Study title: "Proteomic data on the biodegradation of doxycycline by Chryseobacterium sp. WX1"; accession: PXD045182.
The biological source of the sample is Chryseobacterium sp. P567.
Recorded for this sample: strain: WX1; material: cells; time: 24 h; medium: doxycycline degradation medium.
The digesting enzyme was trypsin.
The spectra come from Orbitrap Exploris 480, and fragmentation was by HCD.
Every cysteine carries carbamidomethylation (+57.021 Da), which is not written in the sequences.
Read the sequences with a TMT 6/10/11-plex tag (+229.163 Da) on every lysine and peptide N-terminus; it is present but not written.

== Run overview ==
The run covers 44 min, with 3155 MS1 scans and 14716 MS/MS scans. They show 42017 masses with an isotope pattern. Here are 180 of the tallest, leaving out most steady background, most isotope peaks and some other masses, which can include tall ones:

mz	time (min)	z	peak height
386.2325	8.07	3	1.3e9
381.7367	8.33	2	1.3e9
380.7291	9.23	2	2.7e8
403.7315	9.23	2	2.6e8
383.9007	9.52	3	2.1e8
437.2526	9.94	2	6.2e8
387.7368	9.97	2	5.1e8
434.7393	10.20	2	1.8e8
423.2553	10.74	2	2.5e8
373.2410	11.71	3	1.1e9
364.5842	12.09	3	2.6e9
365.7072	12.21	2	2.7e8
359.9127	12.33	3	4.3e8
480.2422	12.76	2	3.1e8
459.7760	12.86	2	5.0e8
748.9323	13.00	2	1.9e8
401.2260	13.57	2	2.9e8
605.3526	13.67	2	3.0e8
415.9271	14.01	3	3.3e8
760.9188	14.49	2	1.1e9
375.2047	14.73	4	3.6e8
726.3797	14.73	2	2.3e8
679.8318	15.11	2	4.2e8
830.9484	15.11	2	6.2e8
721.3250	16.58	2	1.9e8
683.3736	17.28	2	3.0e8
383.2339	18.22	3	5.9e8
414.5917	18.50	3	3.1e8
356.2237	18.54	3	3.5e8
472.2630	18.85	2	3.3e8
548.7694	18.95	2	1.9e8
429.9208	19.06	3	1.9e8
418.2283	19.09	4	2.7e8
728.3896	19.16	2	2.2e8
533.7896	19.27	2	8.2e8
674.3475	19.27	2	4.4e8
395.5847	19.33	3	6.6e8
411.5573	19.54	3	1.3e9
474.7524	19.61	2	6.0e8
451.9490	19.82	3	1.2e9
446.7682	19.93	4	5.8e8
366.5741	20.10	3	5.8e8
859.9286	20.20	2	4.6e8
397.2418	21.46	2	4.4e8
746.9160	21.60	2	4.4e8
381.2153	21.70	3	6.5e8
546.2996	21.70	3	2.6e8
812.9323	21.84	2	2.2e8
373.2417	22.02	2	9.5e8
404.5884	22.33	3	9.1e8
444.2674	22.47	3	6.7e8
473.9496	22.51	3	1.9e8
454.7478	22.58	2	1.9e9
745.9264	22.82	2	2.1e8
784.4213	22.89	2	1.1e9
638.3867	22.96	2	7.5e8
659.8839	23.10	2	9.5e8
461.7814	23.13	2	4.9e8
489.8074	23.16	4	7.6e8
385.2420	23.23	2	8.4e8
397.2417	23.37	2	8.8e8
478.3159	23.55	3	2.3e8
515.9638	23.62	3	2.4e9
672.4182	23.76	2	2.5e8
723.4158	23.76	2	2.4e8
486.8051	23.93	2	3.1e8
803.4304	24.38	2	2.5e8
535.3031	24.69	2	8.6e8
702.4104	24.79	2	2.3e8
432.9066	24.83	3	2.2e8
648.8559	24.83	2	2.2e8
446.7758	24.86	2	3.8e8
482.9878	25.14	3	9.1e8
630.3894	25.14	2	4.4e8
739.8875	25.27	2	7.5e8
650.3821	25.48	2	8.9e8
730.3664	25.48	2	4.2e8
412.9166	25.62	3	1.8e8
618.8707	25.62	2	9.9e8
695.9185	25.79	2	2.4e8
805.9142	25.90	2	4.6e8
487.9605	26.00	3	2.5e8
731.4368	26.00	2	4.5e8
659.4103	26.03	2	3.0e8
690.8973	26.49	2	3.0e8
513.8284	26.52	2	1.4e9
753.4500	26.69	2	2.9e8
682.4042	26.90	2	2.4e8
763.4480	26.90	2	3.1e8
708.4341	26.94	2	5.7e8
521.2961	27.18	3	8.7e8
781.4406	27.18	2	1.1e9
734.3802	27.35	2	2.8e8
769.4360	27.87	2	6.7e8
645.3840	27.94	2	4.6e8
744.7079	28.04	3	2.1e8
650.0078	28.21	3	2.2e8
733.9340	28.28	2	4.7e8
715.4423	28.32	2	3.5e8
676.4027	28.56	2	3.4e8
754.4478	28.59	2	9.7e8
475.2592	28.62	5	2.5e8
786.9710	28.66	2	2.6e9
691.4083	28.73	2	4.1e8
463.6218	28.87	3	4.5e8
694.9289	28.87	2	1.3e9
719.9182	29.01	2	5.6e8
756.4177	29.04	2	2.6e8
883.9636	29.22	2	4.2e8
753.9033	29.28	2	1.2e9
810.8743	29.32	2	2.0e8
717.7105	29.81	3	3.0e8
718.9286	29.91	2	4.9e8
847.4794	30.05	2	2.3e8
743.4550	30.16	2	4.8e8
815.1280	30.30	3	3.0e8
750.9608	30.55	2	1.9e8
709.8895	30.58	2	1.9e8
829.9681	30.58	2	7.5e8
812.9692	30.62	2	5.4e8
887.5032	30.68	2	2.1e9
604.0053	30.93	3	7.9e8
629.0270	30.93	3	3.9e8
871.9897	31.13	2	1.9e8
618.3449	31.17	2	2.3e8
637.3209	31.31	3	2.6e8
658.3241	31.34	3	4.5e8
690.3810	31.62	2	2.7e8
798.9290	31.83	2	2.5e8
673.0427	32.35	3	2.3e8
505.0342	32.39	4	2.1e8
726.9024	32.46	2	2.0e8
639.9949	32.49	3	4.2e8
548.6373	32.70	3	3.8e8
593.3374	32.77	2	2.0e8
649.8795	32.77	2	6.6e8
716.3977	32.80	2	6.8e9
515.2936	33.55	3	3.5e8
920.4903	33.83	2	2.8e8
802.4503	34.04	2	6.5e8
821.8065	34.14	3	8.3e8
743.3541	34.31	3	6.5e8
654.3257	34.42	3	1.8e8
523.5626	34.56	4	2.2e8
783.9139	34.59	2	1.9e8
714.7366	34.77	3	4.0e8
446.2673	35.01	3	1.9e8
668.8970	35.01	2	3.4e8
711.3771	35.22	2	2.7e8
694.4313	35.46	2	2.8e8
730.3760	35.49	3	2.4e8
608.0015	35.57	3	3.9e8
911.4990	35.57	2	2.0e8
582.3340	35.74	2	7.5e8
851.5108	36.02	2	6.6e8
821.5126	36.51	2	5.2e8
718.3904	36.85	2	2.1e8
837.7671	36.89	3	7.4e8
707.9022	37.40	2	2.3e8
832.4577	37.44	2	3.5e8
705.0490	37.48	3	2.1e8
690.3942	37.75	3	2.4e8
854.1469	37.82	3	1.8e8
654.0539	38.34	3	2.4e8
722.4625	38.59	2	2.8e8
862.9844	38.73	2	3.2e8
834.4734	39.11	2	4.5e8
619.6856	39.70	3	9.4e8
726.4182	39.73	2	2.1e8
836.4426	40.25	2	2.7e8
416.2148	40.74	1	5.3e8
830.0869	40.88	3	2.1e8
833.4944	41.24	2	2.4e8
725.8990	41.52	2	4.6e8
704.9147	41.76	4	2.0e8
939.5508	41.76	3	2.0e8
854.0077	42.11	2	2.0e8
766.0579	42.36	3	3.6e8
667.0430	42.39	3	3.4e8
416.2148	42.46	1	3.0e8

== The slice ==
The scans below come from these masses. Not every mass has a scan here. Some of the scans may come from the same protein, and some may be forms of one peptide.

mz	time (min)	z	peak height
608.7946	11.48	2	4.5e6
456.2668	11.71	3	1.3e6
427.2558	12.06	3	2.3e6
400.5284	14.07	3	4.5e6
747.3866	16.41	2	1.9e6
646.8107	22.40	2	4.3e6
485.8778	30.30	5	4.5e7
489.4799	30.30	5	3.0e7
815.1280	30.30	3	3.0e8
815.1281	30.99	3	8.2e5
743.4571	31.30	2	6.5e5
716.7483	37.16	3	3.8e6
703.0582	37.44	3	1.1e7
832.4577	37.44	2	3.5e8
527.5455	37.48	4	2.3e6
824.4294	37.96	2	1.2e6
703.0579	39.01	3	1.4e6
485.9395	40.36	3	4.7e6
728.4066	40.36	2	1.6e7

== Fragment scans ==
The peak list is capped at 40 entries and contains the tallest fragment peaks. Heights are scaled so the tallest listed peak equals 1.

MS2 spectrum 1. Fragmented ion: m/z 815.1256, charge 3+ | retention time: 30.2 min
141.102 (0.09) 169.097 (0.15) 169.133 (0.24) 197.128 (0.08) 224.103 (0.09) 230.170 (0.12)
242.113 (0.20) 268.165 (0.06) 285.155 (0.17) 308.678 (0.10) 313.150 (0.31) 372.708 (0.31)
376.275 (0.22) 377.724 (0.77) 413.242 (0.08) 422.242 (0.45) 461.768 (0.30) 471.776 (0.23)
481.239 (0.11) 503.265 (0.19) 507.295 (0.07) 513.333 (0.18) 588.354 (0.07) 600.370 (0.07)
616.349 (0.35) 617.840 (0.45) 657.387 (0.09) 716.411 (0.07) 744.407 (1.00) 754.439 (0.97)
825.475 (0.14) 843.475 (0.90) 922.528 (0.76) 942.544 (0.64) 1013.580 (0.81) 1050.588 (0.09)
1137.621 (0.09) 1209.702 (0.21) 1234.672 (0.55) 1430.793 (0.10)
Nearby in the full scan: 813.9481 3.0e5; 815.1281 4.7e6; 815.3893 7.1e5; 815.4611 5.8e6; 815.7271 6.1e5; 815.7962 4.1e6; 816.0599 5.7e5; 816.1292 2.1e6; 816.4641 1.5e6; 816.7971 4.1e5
Best hit: DTGIQVVAPVPSGAPAPGSHK - 99%
Peak annotations: 744.407 -> b5 | 754.439 -> y5 | 843.475 -> b6 | 1013.580 -> b8 | 377.724 -> y5++ | 922.528 -> y7 | 942.544 -> b7 | 1234.672 -> y11 | 617.840 -> y11++ | 616.349 -> b4 | 313.150 -> internal-PSGA | 461.768 -> y7++ | 169.133 -> internal-PV-CO | 376.275 -> y1 | 1209.702 -> b10 | 242.113 -> internal-PSG | 503.265 -> b3 | 513.333 -> y2 | 169.097 -> internal-AP | 825.475 -> y6 | 230.170 -> cleaved tag | 481.239 -> internal-PSGAPA | 1430.793 -> y13 | 224.103 -> internal-PSG-H2O | 141.102 -> internal-AP-CO | 657.387 -> y4 | 1050.588 -> y9 | 1137.621 -> y10 | 197.128 -> internal-PV | 413.242 -> y6++ | 600.370 -> y3 | 716.411 -> a5 | 588.354 -> a4 | 268.165 -> internal-VAP

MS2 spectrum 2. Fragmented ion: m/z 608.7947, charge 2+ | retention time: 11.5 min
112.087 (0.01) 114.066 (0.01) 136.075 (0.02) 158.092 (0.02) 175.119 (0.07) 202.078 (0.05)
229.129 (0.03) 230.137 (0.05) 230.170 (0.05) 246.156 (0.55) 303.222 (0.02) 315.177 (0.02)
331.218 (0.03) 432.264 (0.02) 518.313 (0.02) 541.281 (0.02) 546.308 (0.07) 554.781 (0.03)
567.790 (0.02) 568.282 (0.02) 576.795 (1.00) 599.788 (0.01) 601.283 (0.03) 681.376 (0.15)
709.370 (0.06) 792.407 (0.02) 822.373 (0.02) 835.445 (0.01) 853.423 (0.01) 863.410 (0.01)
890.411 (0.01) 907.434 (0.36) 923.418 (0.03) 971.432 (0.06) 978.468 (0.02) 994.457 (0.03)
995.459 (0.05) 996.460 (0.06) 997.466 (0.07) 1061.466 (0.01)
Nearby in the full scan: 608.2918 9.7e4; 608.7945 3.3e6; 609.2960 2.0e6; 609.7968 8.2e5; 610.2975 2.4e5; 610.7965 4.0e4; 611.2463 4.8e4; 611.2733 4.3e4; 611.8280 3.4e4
Best hit: TTNYM[+15.9949]DAR - 99%
Peak annotations: 576.795 -> parent-CH4SO++ | 246.156 -> y2 | 907.434 -> b6-CH4SO | 681.376 -> a4 | 175.119 -> y1 | 546.308 -> b3 | 709.370 -> b4 | 971.432 -> b6 | 230.170 -> cleaved tag | 229.129 -> y2-NH3 | 331.218 -> b1 | 158.092 -> y1-NH3 | 792.407 -> b5-CH4SO | 136.075 -> immonium Y | 822.373 -> y7-CH4SO | 978.468 -> b7-CH4SO | 432.264 -> b2 | 518.313 -> a3 | 303.222 -> a1 | 599.788 -> parent-H2O++ | 112.087 -> immonium R-NH3

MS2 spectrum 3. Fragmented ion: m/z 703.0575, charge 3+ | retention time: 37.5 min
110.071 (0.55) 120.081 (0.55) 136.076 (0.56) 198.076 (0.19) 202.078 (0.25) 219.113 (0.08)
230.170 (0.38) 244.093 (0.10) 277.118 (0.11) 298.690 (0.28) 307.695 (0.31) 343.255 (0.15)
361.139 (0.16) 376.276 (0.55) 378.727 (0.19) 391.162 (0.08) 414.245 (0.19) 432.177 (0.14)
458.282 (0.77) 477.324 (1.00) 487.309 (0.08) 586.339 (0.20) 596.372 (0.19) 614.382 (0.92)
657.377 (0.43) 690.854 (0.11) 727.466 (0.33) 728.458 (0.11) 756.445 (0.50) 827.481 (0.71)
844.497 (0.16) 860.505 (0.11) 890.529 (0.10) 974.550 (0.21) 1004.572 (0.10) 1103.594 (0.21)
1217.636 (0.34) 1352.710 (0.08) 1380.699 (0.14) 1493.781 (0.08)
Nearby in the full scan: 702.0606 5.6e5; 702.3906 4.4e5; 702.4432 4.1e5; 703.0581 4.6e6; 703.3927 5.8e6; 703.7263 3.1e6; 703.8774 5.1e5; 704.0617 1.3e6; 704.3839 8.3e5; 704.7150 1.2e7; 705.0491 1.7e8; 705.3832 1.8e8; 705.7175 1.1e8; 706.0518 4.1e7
Best hit: LN[+0.9840]QAVAFENYLHTK - 99%
Peak annotations: 477.324 -> y2 | 614.382 -> y3 | 458.282 -> b2 | 827.481 -> b6 | 136.076 -> immonium Y | 110.071 -> immonium H | 376.276 -> y1 | 120.081 -> immonium F | 756.445 -> b5 | 657.377 -> b4 | 230.170 -> cleaved tag | 1217.636 -> b9 | 727.466 -> y4 | 307.695 -> y3++ | 298.690 -> y3-H2O++ | 974.550 -> b7 | 1103.594 -> b8 | 586.339 -> b3 | 596.372 -> y3-H2O | 343.255 -> b1 | 1380.699 -> b10 | 277.118 -> internal-FE | 1004.572 -> y6 | 890.529 -> y5 | 244.093 -> internal-N[+0.9840]Q | 1493.781 -> b11 | 219.113 -> internal-AF | 1352.710 -> a10 | 391.162 -> internal-FEN

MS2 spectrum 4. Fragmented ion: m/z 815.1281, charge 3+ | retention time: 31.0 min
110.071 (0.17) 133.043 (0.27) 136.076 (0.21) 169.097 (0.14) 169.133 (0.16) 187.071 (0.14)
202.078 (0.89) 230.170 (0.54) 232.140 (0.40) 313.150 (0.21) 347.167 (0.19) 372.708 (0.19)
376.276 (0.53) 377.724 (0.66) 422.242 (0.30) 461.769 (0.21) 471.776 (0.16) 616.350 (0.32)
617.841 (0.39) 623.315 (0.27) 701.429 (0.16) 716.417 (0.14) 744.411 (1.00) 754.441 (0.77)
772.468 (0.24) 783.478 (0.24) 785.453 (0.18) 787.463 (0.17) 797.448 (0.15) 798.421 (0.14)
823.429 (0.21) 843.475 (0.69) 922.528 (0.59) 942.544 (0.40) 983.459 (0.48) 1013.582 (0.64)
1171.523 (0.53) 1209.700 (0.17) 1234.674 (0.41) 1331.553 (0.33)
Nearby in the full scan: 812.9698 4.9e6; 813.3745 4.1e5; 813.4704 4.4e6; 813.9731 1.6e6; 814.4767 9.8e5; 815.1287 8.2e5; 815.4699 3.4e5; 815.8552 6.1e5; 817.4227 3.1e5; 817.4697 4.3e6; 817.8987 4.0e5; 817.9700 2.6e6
Same precursor as scan 1. Shared peaks include that scan's b10, y1, y5, y5++, y7, y7++, y11 and y11++.
Best hit: DTGIQVVAPVPSGAPAPGSHK - 90%
Peak annotations: 744.411 -> b5 | 754.441 -> y5 | 843.475 -> b6 | 377.724 -> y5++ | 1013.582 -> b8 | 922.528 -> y7 | 230.170 -> cleaved tag | 376.276 -> y1 | 1234.674 -> y11 | 942.544 -> b7 | 617.841 -> y11++ | 616.350 -> b4 | 461.769 -> y7++ | 313.150 -> internal-PSGA | 110.071 -> immonium H | 1209.700 -> b10 | 169.097 -> internal-AP | 716.417 -> a5

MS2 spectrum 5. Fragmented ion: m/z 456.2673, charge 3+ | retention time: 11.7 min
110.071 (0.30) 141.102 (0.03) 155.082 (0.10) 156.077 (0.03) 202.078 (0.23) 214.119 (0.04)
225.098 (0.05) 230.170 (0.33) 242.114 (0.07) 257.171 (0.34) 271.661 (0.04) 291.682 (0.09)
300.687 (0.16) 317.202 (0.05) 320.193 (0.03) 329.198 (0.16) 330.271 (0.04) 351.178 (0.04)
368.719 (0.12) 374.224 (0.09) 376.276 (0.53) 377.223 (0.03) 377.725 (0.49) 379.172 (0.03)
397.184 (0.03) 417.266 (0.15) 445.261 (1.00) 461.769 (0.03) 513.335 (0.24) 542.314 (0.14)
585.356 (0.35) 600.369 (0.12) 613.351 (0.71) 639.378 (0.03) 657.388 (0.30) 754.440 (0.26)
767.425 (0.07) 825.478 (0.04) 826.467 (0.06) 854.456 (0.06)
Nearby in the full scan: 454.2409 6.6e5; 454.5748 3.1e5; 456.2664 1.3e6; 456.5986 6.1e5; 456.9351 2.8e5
Against scan 1, the neutral mass is about 1076.57 Da lighter. Recurring here: that scan's y1, y2, y3, y4, y5, y5++, y6 and y7++.
Best hit: SGAPAPGSHK - 99%
Peak annotations: 445.261 -> b3 | 613.351 -> b5 | 376.276 -> y1 | 377.725 -> y5++ | 585.356 -> a5 | 257.171 -> y2++ | 230.170 -> cleaved tag | 657.388 -> y4 | 110.071 -> immonium H | 754.440 -> y5 | 513.335 -> y2 | 300.687 -> y3++ | 329.198 -> y4++ | 417.266 -> a3 | 542.314 -> b4 | 368.719 -> y5-H2O++ | 600.369 -> y3 | 155.082 -> internal-PG | 374.224 -> b2 | 291.682 -> y3-H2O++ | 242.114 -> internal-PGS | 767.425 -> b7 | 826.467 -> a8 | 854.456 -> b8 | 225.098 -> internal-SH | 317.202 -> b1 | 825.478 -> y6 | 639.378 -> y4-H2O | 379.172 -> internal-PGSH | 461.769 -> y7++ | 320.193 -> y4-H2O++

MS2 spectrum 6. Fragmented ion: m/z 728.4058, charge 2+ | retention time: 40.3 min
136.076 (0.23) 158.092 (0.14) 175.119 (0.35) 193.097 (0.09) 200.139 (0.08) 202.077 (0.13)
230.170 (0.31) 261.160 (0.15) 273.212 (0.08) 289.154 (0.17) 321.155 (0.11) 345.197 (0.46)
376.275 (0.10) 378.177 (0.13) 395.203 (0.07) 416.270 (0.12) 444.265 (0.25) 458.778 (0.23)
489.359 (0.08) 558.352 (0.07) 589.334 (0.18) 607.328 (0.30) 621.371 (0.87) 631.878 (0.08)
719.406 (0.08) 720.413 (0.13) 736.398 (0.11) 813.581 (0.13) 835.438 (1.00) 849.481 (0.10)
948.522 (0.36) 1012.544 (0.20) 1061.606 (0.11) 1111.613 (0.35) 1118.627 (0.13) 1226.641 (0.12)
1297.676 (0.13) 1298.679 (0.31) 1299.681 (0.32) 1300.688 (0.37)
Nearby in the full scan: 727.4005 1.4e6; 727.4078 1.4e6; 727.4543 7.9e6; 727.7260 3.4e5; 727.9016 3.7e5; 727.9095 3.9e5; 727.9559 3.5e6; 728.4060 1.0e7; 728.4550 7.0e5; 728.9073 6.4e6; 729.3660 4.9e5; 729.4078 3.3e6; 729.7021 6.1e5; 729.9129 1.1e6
Best hit: DVYIDLLGYR - 99%
Peak annotations: 835.438 -> b5 | 621.371 -> y5 | 345.197 -> b1 | 948.522 -> b6 | 1111.613 -> y9 | 175.119 -> y1 | 230.170 -> cleaved tag | 607.328 -> b3 | 444.265 -> b2 | 136.076 -> immonium Y | 1012.544 -> y8 | 158.092 -> y1-NH3 | 378.177 -> y3-NH3 | 720.413 -> b4 | 1118.627 -> b8 | 416.270 -> a2 | 1061.606 -> b7 | 736.398 -> y6 | 321.155 -> y2-NH3 | 849.481 -> y7 | 719.406 -> parent-H2O++ | 395.203 -> y3

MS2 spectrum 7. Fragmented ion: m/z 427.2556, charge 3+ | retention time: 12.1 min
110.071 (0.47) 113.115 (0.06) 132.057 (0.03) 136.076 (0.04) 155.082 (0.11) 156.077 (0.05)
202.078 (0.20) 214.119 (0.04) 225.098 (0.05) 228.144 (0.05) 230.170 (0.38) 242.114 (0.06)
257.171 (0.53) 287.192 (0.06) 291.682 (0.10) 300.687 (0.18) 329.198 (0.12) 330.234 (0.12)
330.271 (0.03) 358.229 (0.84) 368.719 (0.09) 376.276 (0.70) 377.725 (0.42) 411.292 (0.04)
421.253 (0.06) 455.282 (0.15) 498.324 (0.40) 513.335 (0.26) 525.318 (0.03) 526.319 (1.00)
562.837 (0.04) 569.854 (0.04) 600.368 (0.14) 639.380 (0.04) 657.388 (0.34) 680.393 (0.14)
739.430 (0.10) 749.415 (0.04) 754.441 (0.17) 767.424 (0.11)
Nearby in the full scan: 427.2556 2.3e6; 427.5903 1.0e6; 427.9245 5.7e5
Against scan 5, this peptide measures about 87.04 Da lighter. Shared peaks include that scan's y2, y2++, y3, y3++, y4, y4++, y5 and y5++. Moved by the same mass: that scan's b2 to 287.192 (b1 here), b3 to 358.229 (b2 here), b4 to 455.282 (b3 here), b5 to 526.319 (b4 here), b7 to 680.393 (b6 here).
Best hit: GAPAPGSHK - 99%
Peak annotations: 526.319 -> b4 | 358.229 -> b2 | 376.276 -> y1 | 257.171 -> y2++ | 110.071 -> immonium H | 377.725 -> y5++ | 498.324 -> a4 | 230.170 -> cleaved tag | 657.388 -> y4 | 513.335 -> y2 | 300.687 -> y3++ | 754.441 -> y5 | 455.282 -> b3 | 600.368 -> y3 | 680.393 -> b6 | 330.234 -> a2 | 329.198 -> y4++ | 155.082 -> internal-PG | 767.424 -> b7 | 739.430 -> a7 | 291.682 -> y3-H2O++ | 368.719 -> y5-H2O++ | 242.114 -> internal-PGS | 287.192 -> b1 | 421.253 -> parent-H2O+++ | 225.098 -> internal-SH | 749.415 -> b7-H2O | 639.380 -> y4-H2O

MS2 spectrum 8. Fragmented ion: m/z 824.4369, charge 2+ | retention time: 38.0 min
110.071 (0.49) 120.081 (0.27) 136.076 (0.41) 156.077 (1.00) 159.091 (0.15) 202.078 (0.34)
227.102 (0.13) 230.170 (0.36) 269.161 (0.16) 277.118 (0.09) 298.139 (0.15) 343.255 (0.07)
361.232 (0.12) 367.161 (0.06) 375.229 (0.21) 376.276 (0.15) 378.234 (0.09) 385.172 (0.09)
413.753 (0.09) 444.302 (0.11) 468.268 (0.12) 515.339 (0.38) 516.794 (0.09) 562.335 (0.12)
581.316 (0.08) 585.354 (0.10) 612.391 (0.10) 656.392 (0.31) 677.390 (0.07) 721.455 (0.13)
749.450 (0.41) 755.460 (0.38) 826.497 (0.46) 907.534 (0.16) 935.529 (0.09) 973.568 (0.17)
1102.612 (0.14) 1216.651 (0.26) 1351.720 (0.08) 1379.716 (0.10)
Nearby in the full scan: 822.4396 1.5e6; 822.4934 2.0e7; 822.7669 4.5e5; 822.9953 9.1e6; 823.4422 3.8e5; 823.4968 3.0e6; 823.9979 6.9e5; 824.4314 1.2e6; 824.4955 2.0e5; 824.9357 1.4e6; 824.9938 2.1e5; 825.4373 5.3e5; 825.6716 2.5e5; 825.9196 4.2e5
Best hit: LNQAVAFENYLH - 99%
Peak annotations: 156.077 -> y1 | 110.071 -> immonium H | 826.497 -> b6 | 136.076 -> immonium Y | 755.460 -> b5 | 230.170 -> cleaved tag | 656.392 -> b4 | 120.081 -> immonium F | 1216.651 -> b9 | 973.568 -> b7 | 269.161 -> y2 | 1102.612 -> b8 | 585.354 -> b3 | 1379.716 -> b10 | 277.118 -> internal-FE | 1351.720 -> a10 | 343.255 -> b1

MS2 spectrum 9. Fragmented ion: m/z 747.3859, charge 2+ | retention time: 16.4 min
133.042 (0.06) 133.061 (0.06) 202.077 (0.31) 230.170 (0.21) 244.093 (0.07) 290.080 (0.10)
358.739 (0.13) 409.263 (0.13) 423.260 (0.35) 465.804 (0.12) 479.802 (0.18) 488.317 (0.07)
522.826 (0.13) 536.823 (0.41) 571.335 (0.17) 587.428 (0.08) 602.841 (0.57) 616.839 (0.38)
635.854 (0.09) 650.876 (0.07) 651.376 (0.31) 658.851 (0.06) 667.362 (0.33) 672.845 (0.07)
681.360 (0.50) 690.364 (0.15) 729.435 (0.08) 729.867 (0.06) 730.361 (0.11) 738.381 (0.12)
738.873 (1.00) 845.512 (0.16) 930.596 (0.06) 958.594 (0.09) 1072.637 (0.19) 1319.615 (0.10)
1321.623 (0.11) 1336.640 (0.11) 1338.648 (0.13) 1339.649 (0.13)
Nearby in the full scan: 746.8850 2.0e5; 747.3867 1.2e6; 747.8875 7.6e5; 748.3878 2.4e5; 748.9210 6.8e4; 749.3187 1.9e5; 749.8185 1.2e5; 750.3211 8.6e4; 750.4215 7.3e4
Best hit: KEELNCEN - 99%
Peak annotations: 738.873 -> parent-NH3++ | 681.360 -> b7++ | 536.823 -> b5++ | 616.839 -> b6++ | 230.170 -> cleaved tag | 1072.637 -> b5 | 479.802 -> b4++ | 845.512 -> b3 | 738.381 -> parent-H2O++ | 290.080 -> internal-CE | 958.594 -> b4 | 587.428 -> b1 | 244.093 -> y2-H2O | 672.845 -> b7-NH3++ | 133.061 -> y1 | 133.042 -> immonium C(cam) | 930.596 -> a4

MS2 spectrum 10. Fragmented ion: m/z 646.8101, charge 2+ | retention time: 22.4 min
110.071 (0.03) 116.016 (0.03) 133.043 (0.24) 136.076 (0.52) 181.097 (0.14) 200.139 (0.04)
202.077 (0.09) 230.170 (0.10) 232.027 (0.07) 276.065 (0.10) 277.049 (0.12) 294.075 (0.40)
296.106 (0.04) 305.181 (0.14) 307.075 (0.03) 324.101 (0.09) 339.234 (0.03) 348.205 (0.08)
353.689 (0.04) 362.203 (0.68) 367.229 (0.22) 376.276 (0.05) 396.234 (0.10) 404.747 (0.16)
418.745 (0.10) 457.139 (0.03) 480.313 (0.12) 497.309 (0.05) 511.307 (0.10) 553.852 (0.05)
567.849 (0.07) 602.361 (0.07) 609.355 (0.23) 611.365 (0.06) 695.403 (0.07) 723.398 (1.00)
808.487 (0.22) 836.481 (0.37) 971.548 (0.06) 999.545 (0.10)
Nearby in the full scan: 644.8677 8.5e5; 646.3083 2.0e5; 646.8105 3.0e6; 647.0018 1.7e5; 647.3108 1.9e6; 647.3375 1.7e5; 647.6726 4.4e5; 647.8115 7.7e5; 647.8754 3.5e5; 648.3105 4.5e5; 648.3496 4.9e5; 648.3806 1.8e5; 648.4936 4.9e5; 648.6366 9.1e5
Best hit: HLENIYCD - 99%
Peak annotations: 723.398 -> b4 | 362.203 -> b4++ | 136.076 -> immonium Y | 294.075 -> y2 | 836.481 -> b5 | 133.043 -> immonium C(cam) | 609.355 -> b3 | 808.487 -> a5 | 367.229 -> b1 | 480.313 -> b2 | 230.170 -> cleaved tag | 999.545 -> b6 | 418.745 -> b5++ | 276.065 -> y2-H2O | 324.101 -> internal-YC | 695.403 -> a4 | 971.548 -> a6 | 353.689 -> b4-NH3++ | 296.106 -> internal-YC-CO | 339.234 -> a1 | 110.071 -> immonium H | 457.139 -> y3

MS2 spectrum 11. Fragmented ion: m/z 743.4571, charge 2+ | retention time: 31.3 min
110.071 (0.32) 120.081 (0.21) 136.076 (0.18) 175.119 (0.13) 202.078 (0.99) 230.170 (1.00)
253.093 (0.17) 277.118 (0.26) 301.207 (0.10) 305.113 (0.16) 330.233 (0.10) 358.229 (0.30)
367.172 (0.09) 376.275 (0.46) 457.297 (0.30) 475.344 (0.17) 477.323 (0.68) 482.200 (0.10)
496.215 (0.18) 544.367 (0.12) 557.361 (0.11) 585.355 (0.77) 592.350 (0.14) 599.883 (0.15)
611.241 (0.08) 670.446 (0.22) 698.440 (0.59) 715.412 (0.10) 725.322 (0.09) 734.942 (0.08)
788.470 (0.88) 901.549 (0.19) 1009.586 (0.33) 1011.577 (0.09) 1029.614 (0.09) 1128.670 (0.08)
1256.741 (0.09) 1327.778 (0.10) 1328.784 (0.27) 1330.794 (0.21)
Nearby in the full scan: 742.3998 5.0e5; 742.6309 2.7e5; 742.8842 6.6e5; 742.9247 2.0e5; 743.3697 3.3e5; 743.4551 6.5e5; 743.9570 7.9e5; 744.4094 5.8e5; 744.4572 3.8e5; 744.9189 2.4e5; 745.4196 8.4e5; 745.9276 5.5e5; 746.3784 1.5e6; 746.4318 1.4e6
Best hit: GAVQLPVDTK - 99%
Peak annotations: 230.170 -> cleaved tag | 788.470 -> y5 | 585.355 -> b4 | 477.323 -> y2 | 698.440 -> b5 | 376.275 -> y1 | 1009.586 -> b8 | 457.297 -> b3 | 358.229 -> b2 | 670.446 -> a5 | 901.549 -> y6 | 592.350 -> y3 | 557.361 -> a4 | 330.233 -> a2 | 1029.614 -> y7 | 734.942 -> parent-NH3++

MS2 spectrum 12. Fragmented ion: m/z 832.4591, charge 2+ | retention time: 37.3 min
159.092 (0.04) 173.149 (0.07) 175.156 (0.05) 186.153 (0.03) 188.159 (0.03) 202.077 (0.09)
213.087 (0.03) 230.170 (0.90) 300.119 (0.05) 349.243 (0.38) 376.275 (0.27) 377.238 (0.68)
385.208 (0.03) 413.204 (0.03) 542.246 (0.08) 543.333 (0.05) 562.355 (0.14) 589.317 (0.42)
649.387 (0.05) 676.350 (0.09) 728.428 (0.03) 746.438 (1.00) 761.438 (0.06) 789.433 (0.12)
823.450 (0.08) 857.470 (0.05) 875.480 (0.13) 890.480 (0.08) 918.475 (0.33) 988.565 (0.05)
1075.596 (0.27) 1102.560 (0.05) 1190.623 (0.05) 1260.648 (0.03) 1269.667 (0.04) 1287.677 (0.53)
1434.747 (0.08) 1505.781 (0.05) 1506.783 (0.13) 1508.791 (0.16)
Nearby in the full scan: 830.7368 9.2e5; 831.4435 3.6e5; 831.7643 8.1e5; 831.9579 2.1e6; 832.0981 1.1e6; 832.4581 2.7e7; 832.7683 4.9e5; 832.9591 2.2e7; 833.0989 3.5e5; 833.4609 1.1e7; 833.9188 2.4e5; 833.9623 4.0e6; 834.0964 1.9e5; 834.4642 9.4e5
Best hit: FPDSLEPSWK - 99%
Peak annotations: 746.438 -> y4 | 230.170 -> cleaved tag | 377.238 -> b1 | 1287.677 -> y9 | 589.317 -> b3 | 349.243 -> a1 | 918.475 -> b6 | 1075.596 -> y7 | 376.275 -> y1 | 562.355 -> y2 | 875.480 -> y5 | 789.433 -> b5 | 676.350 -> b4 | 890.480 -> a6 | 542.246 -> internal-PDSLE | 823.450 -> parent-H2O++ | 761.438 -> a5 | 300.119 -> internal-PDS | 1102.560 -> b8 | 857.470 -> y5-H2O | 988.565 -> y6 | 649.387 -> y3 | 1190.623 -> y8 | 1269.667 -> y9-H2O | 159.092 -> immonium W | 213.087 -> internal-PD | 728.428 -> y4-H2O | 413.204 -> internal-PDSL

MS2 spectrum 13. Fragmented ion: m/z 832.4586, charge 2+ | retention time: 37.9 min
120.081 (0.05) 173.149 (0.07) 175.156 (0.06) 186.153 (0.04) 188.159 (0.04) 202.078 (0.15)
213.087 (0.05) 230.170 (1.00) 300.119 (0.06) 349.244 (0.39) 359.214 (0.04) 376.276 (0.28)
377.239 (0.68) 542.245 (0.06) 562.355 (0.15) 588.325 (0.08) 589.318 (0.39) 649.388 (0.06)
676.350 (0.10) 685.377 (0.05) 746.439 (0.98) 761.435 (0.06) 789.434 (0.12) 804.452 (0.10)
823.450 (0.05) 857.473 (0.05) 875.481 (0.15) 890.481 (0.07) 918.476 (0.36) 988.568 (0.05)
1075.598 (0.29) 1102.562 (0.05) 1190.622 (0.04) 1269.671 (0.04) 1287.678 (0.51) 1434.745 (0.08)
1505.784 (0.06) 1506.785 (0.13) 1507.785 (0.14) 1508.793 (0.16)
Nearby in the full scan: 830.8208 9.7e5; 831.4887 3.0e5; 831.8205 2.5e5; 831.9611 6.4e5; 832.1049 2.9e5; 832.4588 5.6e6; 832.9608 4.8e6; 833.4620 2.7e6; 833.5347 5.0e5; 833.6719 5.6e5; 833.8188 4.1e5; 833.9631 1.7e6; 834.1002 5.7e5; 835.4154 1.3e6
Same precursor as scan 12. The peaks in common include that scan's y2, y3, y4, y5, y6, y7, y8 and y9.
Best hit: FPDSLEPSWK - 99%
Peak annotations: 230.170 -> cleaved tag | 746.439 -> y4 | 377.239 -> b1 | 1287.678 -> y9 | 589.318 -> b3 | 349.244 -> a1 | 918.476 -> b6 | 1075.598 -> y7 | 376.276 -> y1 | 875.481 -> y5 | 562.355 -> y2 | 789.434 -> b5 | 676.350 -> b4 | 890.481 -> a6 | 761.435 -> a5 | 300.119 -> internal-PDS | 542.245 -> internal-PDSLE | 649.388 -> y3 | 988.568 -> y6 | 857.473 -> y5-H2O | 823.450 -> parent-H2O++ | 1102.562 -> b8 | 213.087 -> internal-PD | 120.081 -> immonium F | 1190.622 -> y8 | 1269.671 -> y9-H2O

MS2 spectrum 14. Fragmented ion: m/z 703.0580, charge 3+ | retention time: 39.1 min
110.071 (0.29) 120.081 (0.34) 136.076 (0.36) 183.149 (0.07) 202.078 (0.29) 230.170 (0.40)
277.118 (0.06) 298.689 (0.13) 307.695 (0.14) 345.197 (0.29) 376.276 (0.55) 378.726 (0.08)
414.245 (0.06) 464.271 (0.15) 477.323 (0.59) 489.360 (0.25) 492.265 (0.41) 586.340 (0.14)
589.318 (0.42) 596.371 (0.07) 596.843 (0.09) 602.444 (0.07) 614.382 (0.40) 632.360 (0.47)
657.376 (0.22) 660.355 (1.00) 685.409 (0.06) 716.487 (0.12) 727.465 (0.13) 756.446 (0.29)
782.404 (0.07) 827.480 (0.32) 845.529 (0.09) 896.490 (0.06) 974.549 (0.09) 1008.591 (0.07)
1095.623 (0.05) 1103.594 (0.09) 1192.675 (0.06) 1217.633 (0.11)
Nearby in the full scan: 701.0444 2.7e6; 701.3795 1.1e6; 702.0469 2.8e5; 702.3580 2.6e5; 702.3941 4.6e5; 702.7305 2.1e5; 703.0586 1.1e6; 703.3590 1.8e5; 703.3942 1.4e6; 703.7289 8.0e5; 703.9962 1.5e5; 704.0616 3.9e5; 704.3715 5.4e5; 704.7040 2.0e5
The same precursor as scan 3, but 2 min later. The peaks in common include that scan's b7, b8, b9, y1, y2, y3, y3++ and y4.
Best hit: LN[+0.9840]QAVAFENYLHTK - 75% or LNQ[+0.9840]AVAFENYLHTK - 20%
The fragments leave the site open.
Peak annotations, assuming the first: 477.323 -> y2 | 376.276 -> y1 | 230.170 -> cleaved tag | 614.382 -> y3 | 136.076 -> immonium Y | 120.081 -> immonium F | 827.480 -> b6 | 110.071 -> immonium H | 756.446 -> b5 | 657.376 -> b4 | 307.695 -> y3++ | 586.340 -> b3 | 298.689 -> y3-H2O++ | 727.465 -> y4 | 1217.633 -> b9 | 974.549 -> b7 | 1103.594 -> b8 | 596.371 -> y3-H2O | 277.118 -> internal-FE

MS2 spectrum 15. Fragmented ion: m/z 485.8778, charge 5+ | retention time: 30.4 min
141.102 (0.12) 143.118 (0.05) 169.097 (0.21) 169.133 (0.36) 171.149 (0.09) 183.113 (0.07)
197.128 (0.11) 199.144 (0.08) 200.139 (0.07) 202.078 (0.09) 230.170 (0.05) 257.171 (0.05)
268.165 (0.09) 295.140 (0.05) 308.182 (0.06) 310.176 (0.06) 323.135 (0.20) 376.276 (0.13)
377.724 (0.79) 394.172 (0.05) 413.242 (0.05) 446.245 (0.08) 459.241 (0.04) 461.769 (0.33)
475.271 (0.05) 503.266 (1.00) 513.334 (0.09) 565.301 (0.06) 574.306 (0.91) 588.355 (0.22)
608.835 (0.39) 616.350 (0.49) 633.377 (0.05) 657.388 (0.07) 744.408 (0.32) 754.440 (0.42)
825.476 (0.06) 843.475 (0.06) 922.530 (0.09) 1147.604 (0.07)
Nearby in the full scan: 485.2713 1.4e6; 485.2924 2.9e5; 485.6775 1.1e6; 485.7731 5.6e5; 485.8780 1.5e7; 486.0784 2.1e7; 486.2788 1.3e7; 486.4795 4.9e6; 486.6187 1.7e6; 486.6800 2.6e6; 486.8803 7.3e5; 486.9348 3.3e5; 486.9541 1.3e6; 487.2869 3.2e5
Compared with scan 1, the neutral mass is about 18.00 Da lighter. The peaks in common include scan 1's y2, y4, y5, y5++, y6, y6++, y7 and y7++. Moved by the same mass, divided by the ion's charge: that scan's y11++ to 608.835.
Best hit: DTGIQVVAPVPS[-18.0106]GAPAPGSHK - 85% or something unlisted - 15%
Peak annotations: 503.266 -> b3 | 377.724 -> y5++ | 616.350 -> b4 | 754.440 -> y5 | 608.835 -> y11++ | 169.133 -> internal-PV-CO | 461.769 -> y7++ | 744.408 -> b5 | 588.355 -> a4 | 169.097 -> internal-AP | 376.276 -> y1 | 141.102 -> internal-AP-CO | 197.128 -> internal-PV | 268.165 -> internal-VAP | 513.334 -> y2 | 922.530 -> y7 | 171.149 -> internal-VV-CO | 199.144 -> internal-VV | 446.245 -> b2 | 657.388 -> y4 | 308.182 -> y7+++ | 825.476 -> y6 | 843.475 -> b6 | 295.140 -> internal-PS[-18.0106]GA | 230.170 -> cleaved tag | 257.171 -> y2++ | 475.271 -> a3 | 413.242 -> y6++

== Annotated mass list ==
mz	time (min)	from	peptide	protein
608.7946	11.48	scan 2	TTNYM[+15.9949]DAR	oxoglutarate dehydrogenase (succinyl-transferring) (A0A411DKZ5)
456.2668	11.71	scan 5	SGAPAPGSHK	oxoglutarate dehydrogenase (succinyl-transferring) (A0A411DKZ5)
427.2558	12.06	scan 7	GAPAPGSHK	oxoglutarate dehydrogenase (succinyl-transferring) (A0A411DKZ5)
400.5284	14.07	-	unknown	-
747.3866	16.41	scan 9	KEELNCEN	oxoglutarate dehydrogenase (succinyl-transferring) (A0A411DKZ5)
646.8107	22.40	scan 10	HLENIYCD	oxoglutarate dehydrogenase (succinyl-transferring) (A0A411DKZ5)
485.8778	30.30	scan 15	DTGIQVVAPVPS[-18.0106]GAPAPGSHK	oxoglutarate dehydrogenase (succinyl-transferring) (A0A411DKZ5)
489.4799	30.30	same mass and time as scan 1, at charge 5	DTGIQVVAPVPSGAPAPGSHK	oxoglutarate dehydrogenase (succinyl-transferring) (A0A411DKZ5)
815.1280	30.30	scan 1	DTGIQVVAPVPSGAPAPGSHK	oxoglutarate dehydrogenase (succinyl-transferring) (A0A411DKZ5)
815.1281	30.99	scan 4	DTGIQVVAPVPSGAPAPGSHK	oxoglutarate dehydrogenase (succinyl-transferring) (A0A411DKZ5)
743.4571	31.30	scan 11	GAVQLPVDTK	a variant or close relative of oxoglutarate dehydrogenase (succinyl-transferring) (A0A411DKZ5)
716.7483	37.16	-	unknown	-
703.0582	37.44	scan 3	LN[+0.9840]QAVAFENYLHTK	oxoglutarate dehydrogenase (succinyl-transferring) (A0A411DKZ5)
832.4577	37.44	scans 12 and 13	FPDSLEPSWK	oxoglutarate dehydrogenase (succinyl-transferring) (A0A411DKZ5)
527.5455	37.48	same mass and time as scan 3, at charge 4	LN[+0.9840]QAVAFENYLHTK	oxoglutarate dehydrogenase (succinyl-transferring) (A0A411DKZ5)
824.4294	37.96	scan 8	LNQAVAFENYLH	oxoglutarate dehydrogenase (succinyl-transferring) (A0A411DKZ5)
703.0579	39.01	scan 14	LN[+0.9840]QAVAFENYLHTK (site uncertain)	oxoglutarate dehydrogenase (succinyl-transferring) (A0A411DKZ5)
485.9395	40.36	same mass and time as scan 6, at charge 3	DVYIDLLGYR	oxoglutarate dehydrogenase (succinyl-transferring) (A0A411DKZ5)
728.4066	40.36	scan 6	DVYIDLLGYR	oxoglutarate dehydrogenase (succinyl-transferring) (A0A411DKZ5)

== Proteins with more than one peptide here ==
- Scans 1, 2, 3, 4, 5, 6, 7, 8, 9, 10, 11, 12, 13, 14 and 15: 11 peptides of oxoglutarate dehydrogenase (succinyl-transferring) (EU348_07545, A0A411DKZ5, Chryseobacterium indologenes) or of its close relatives.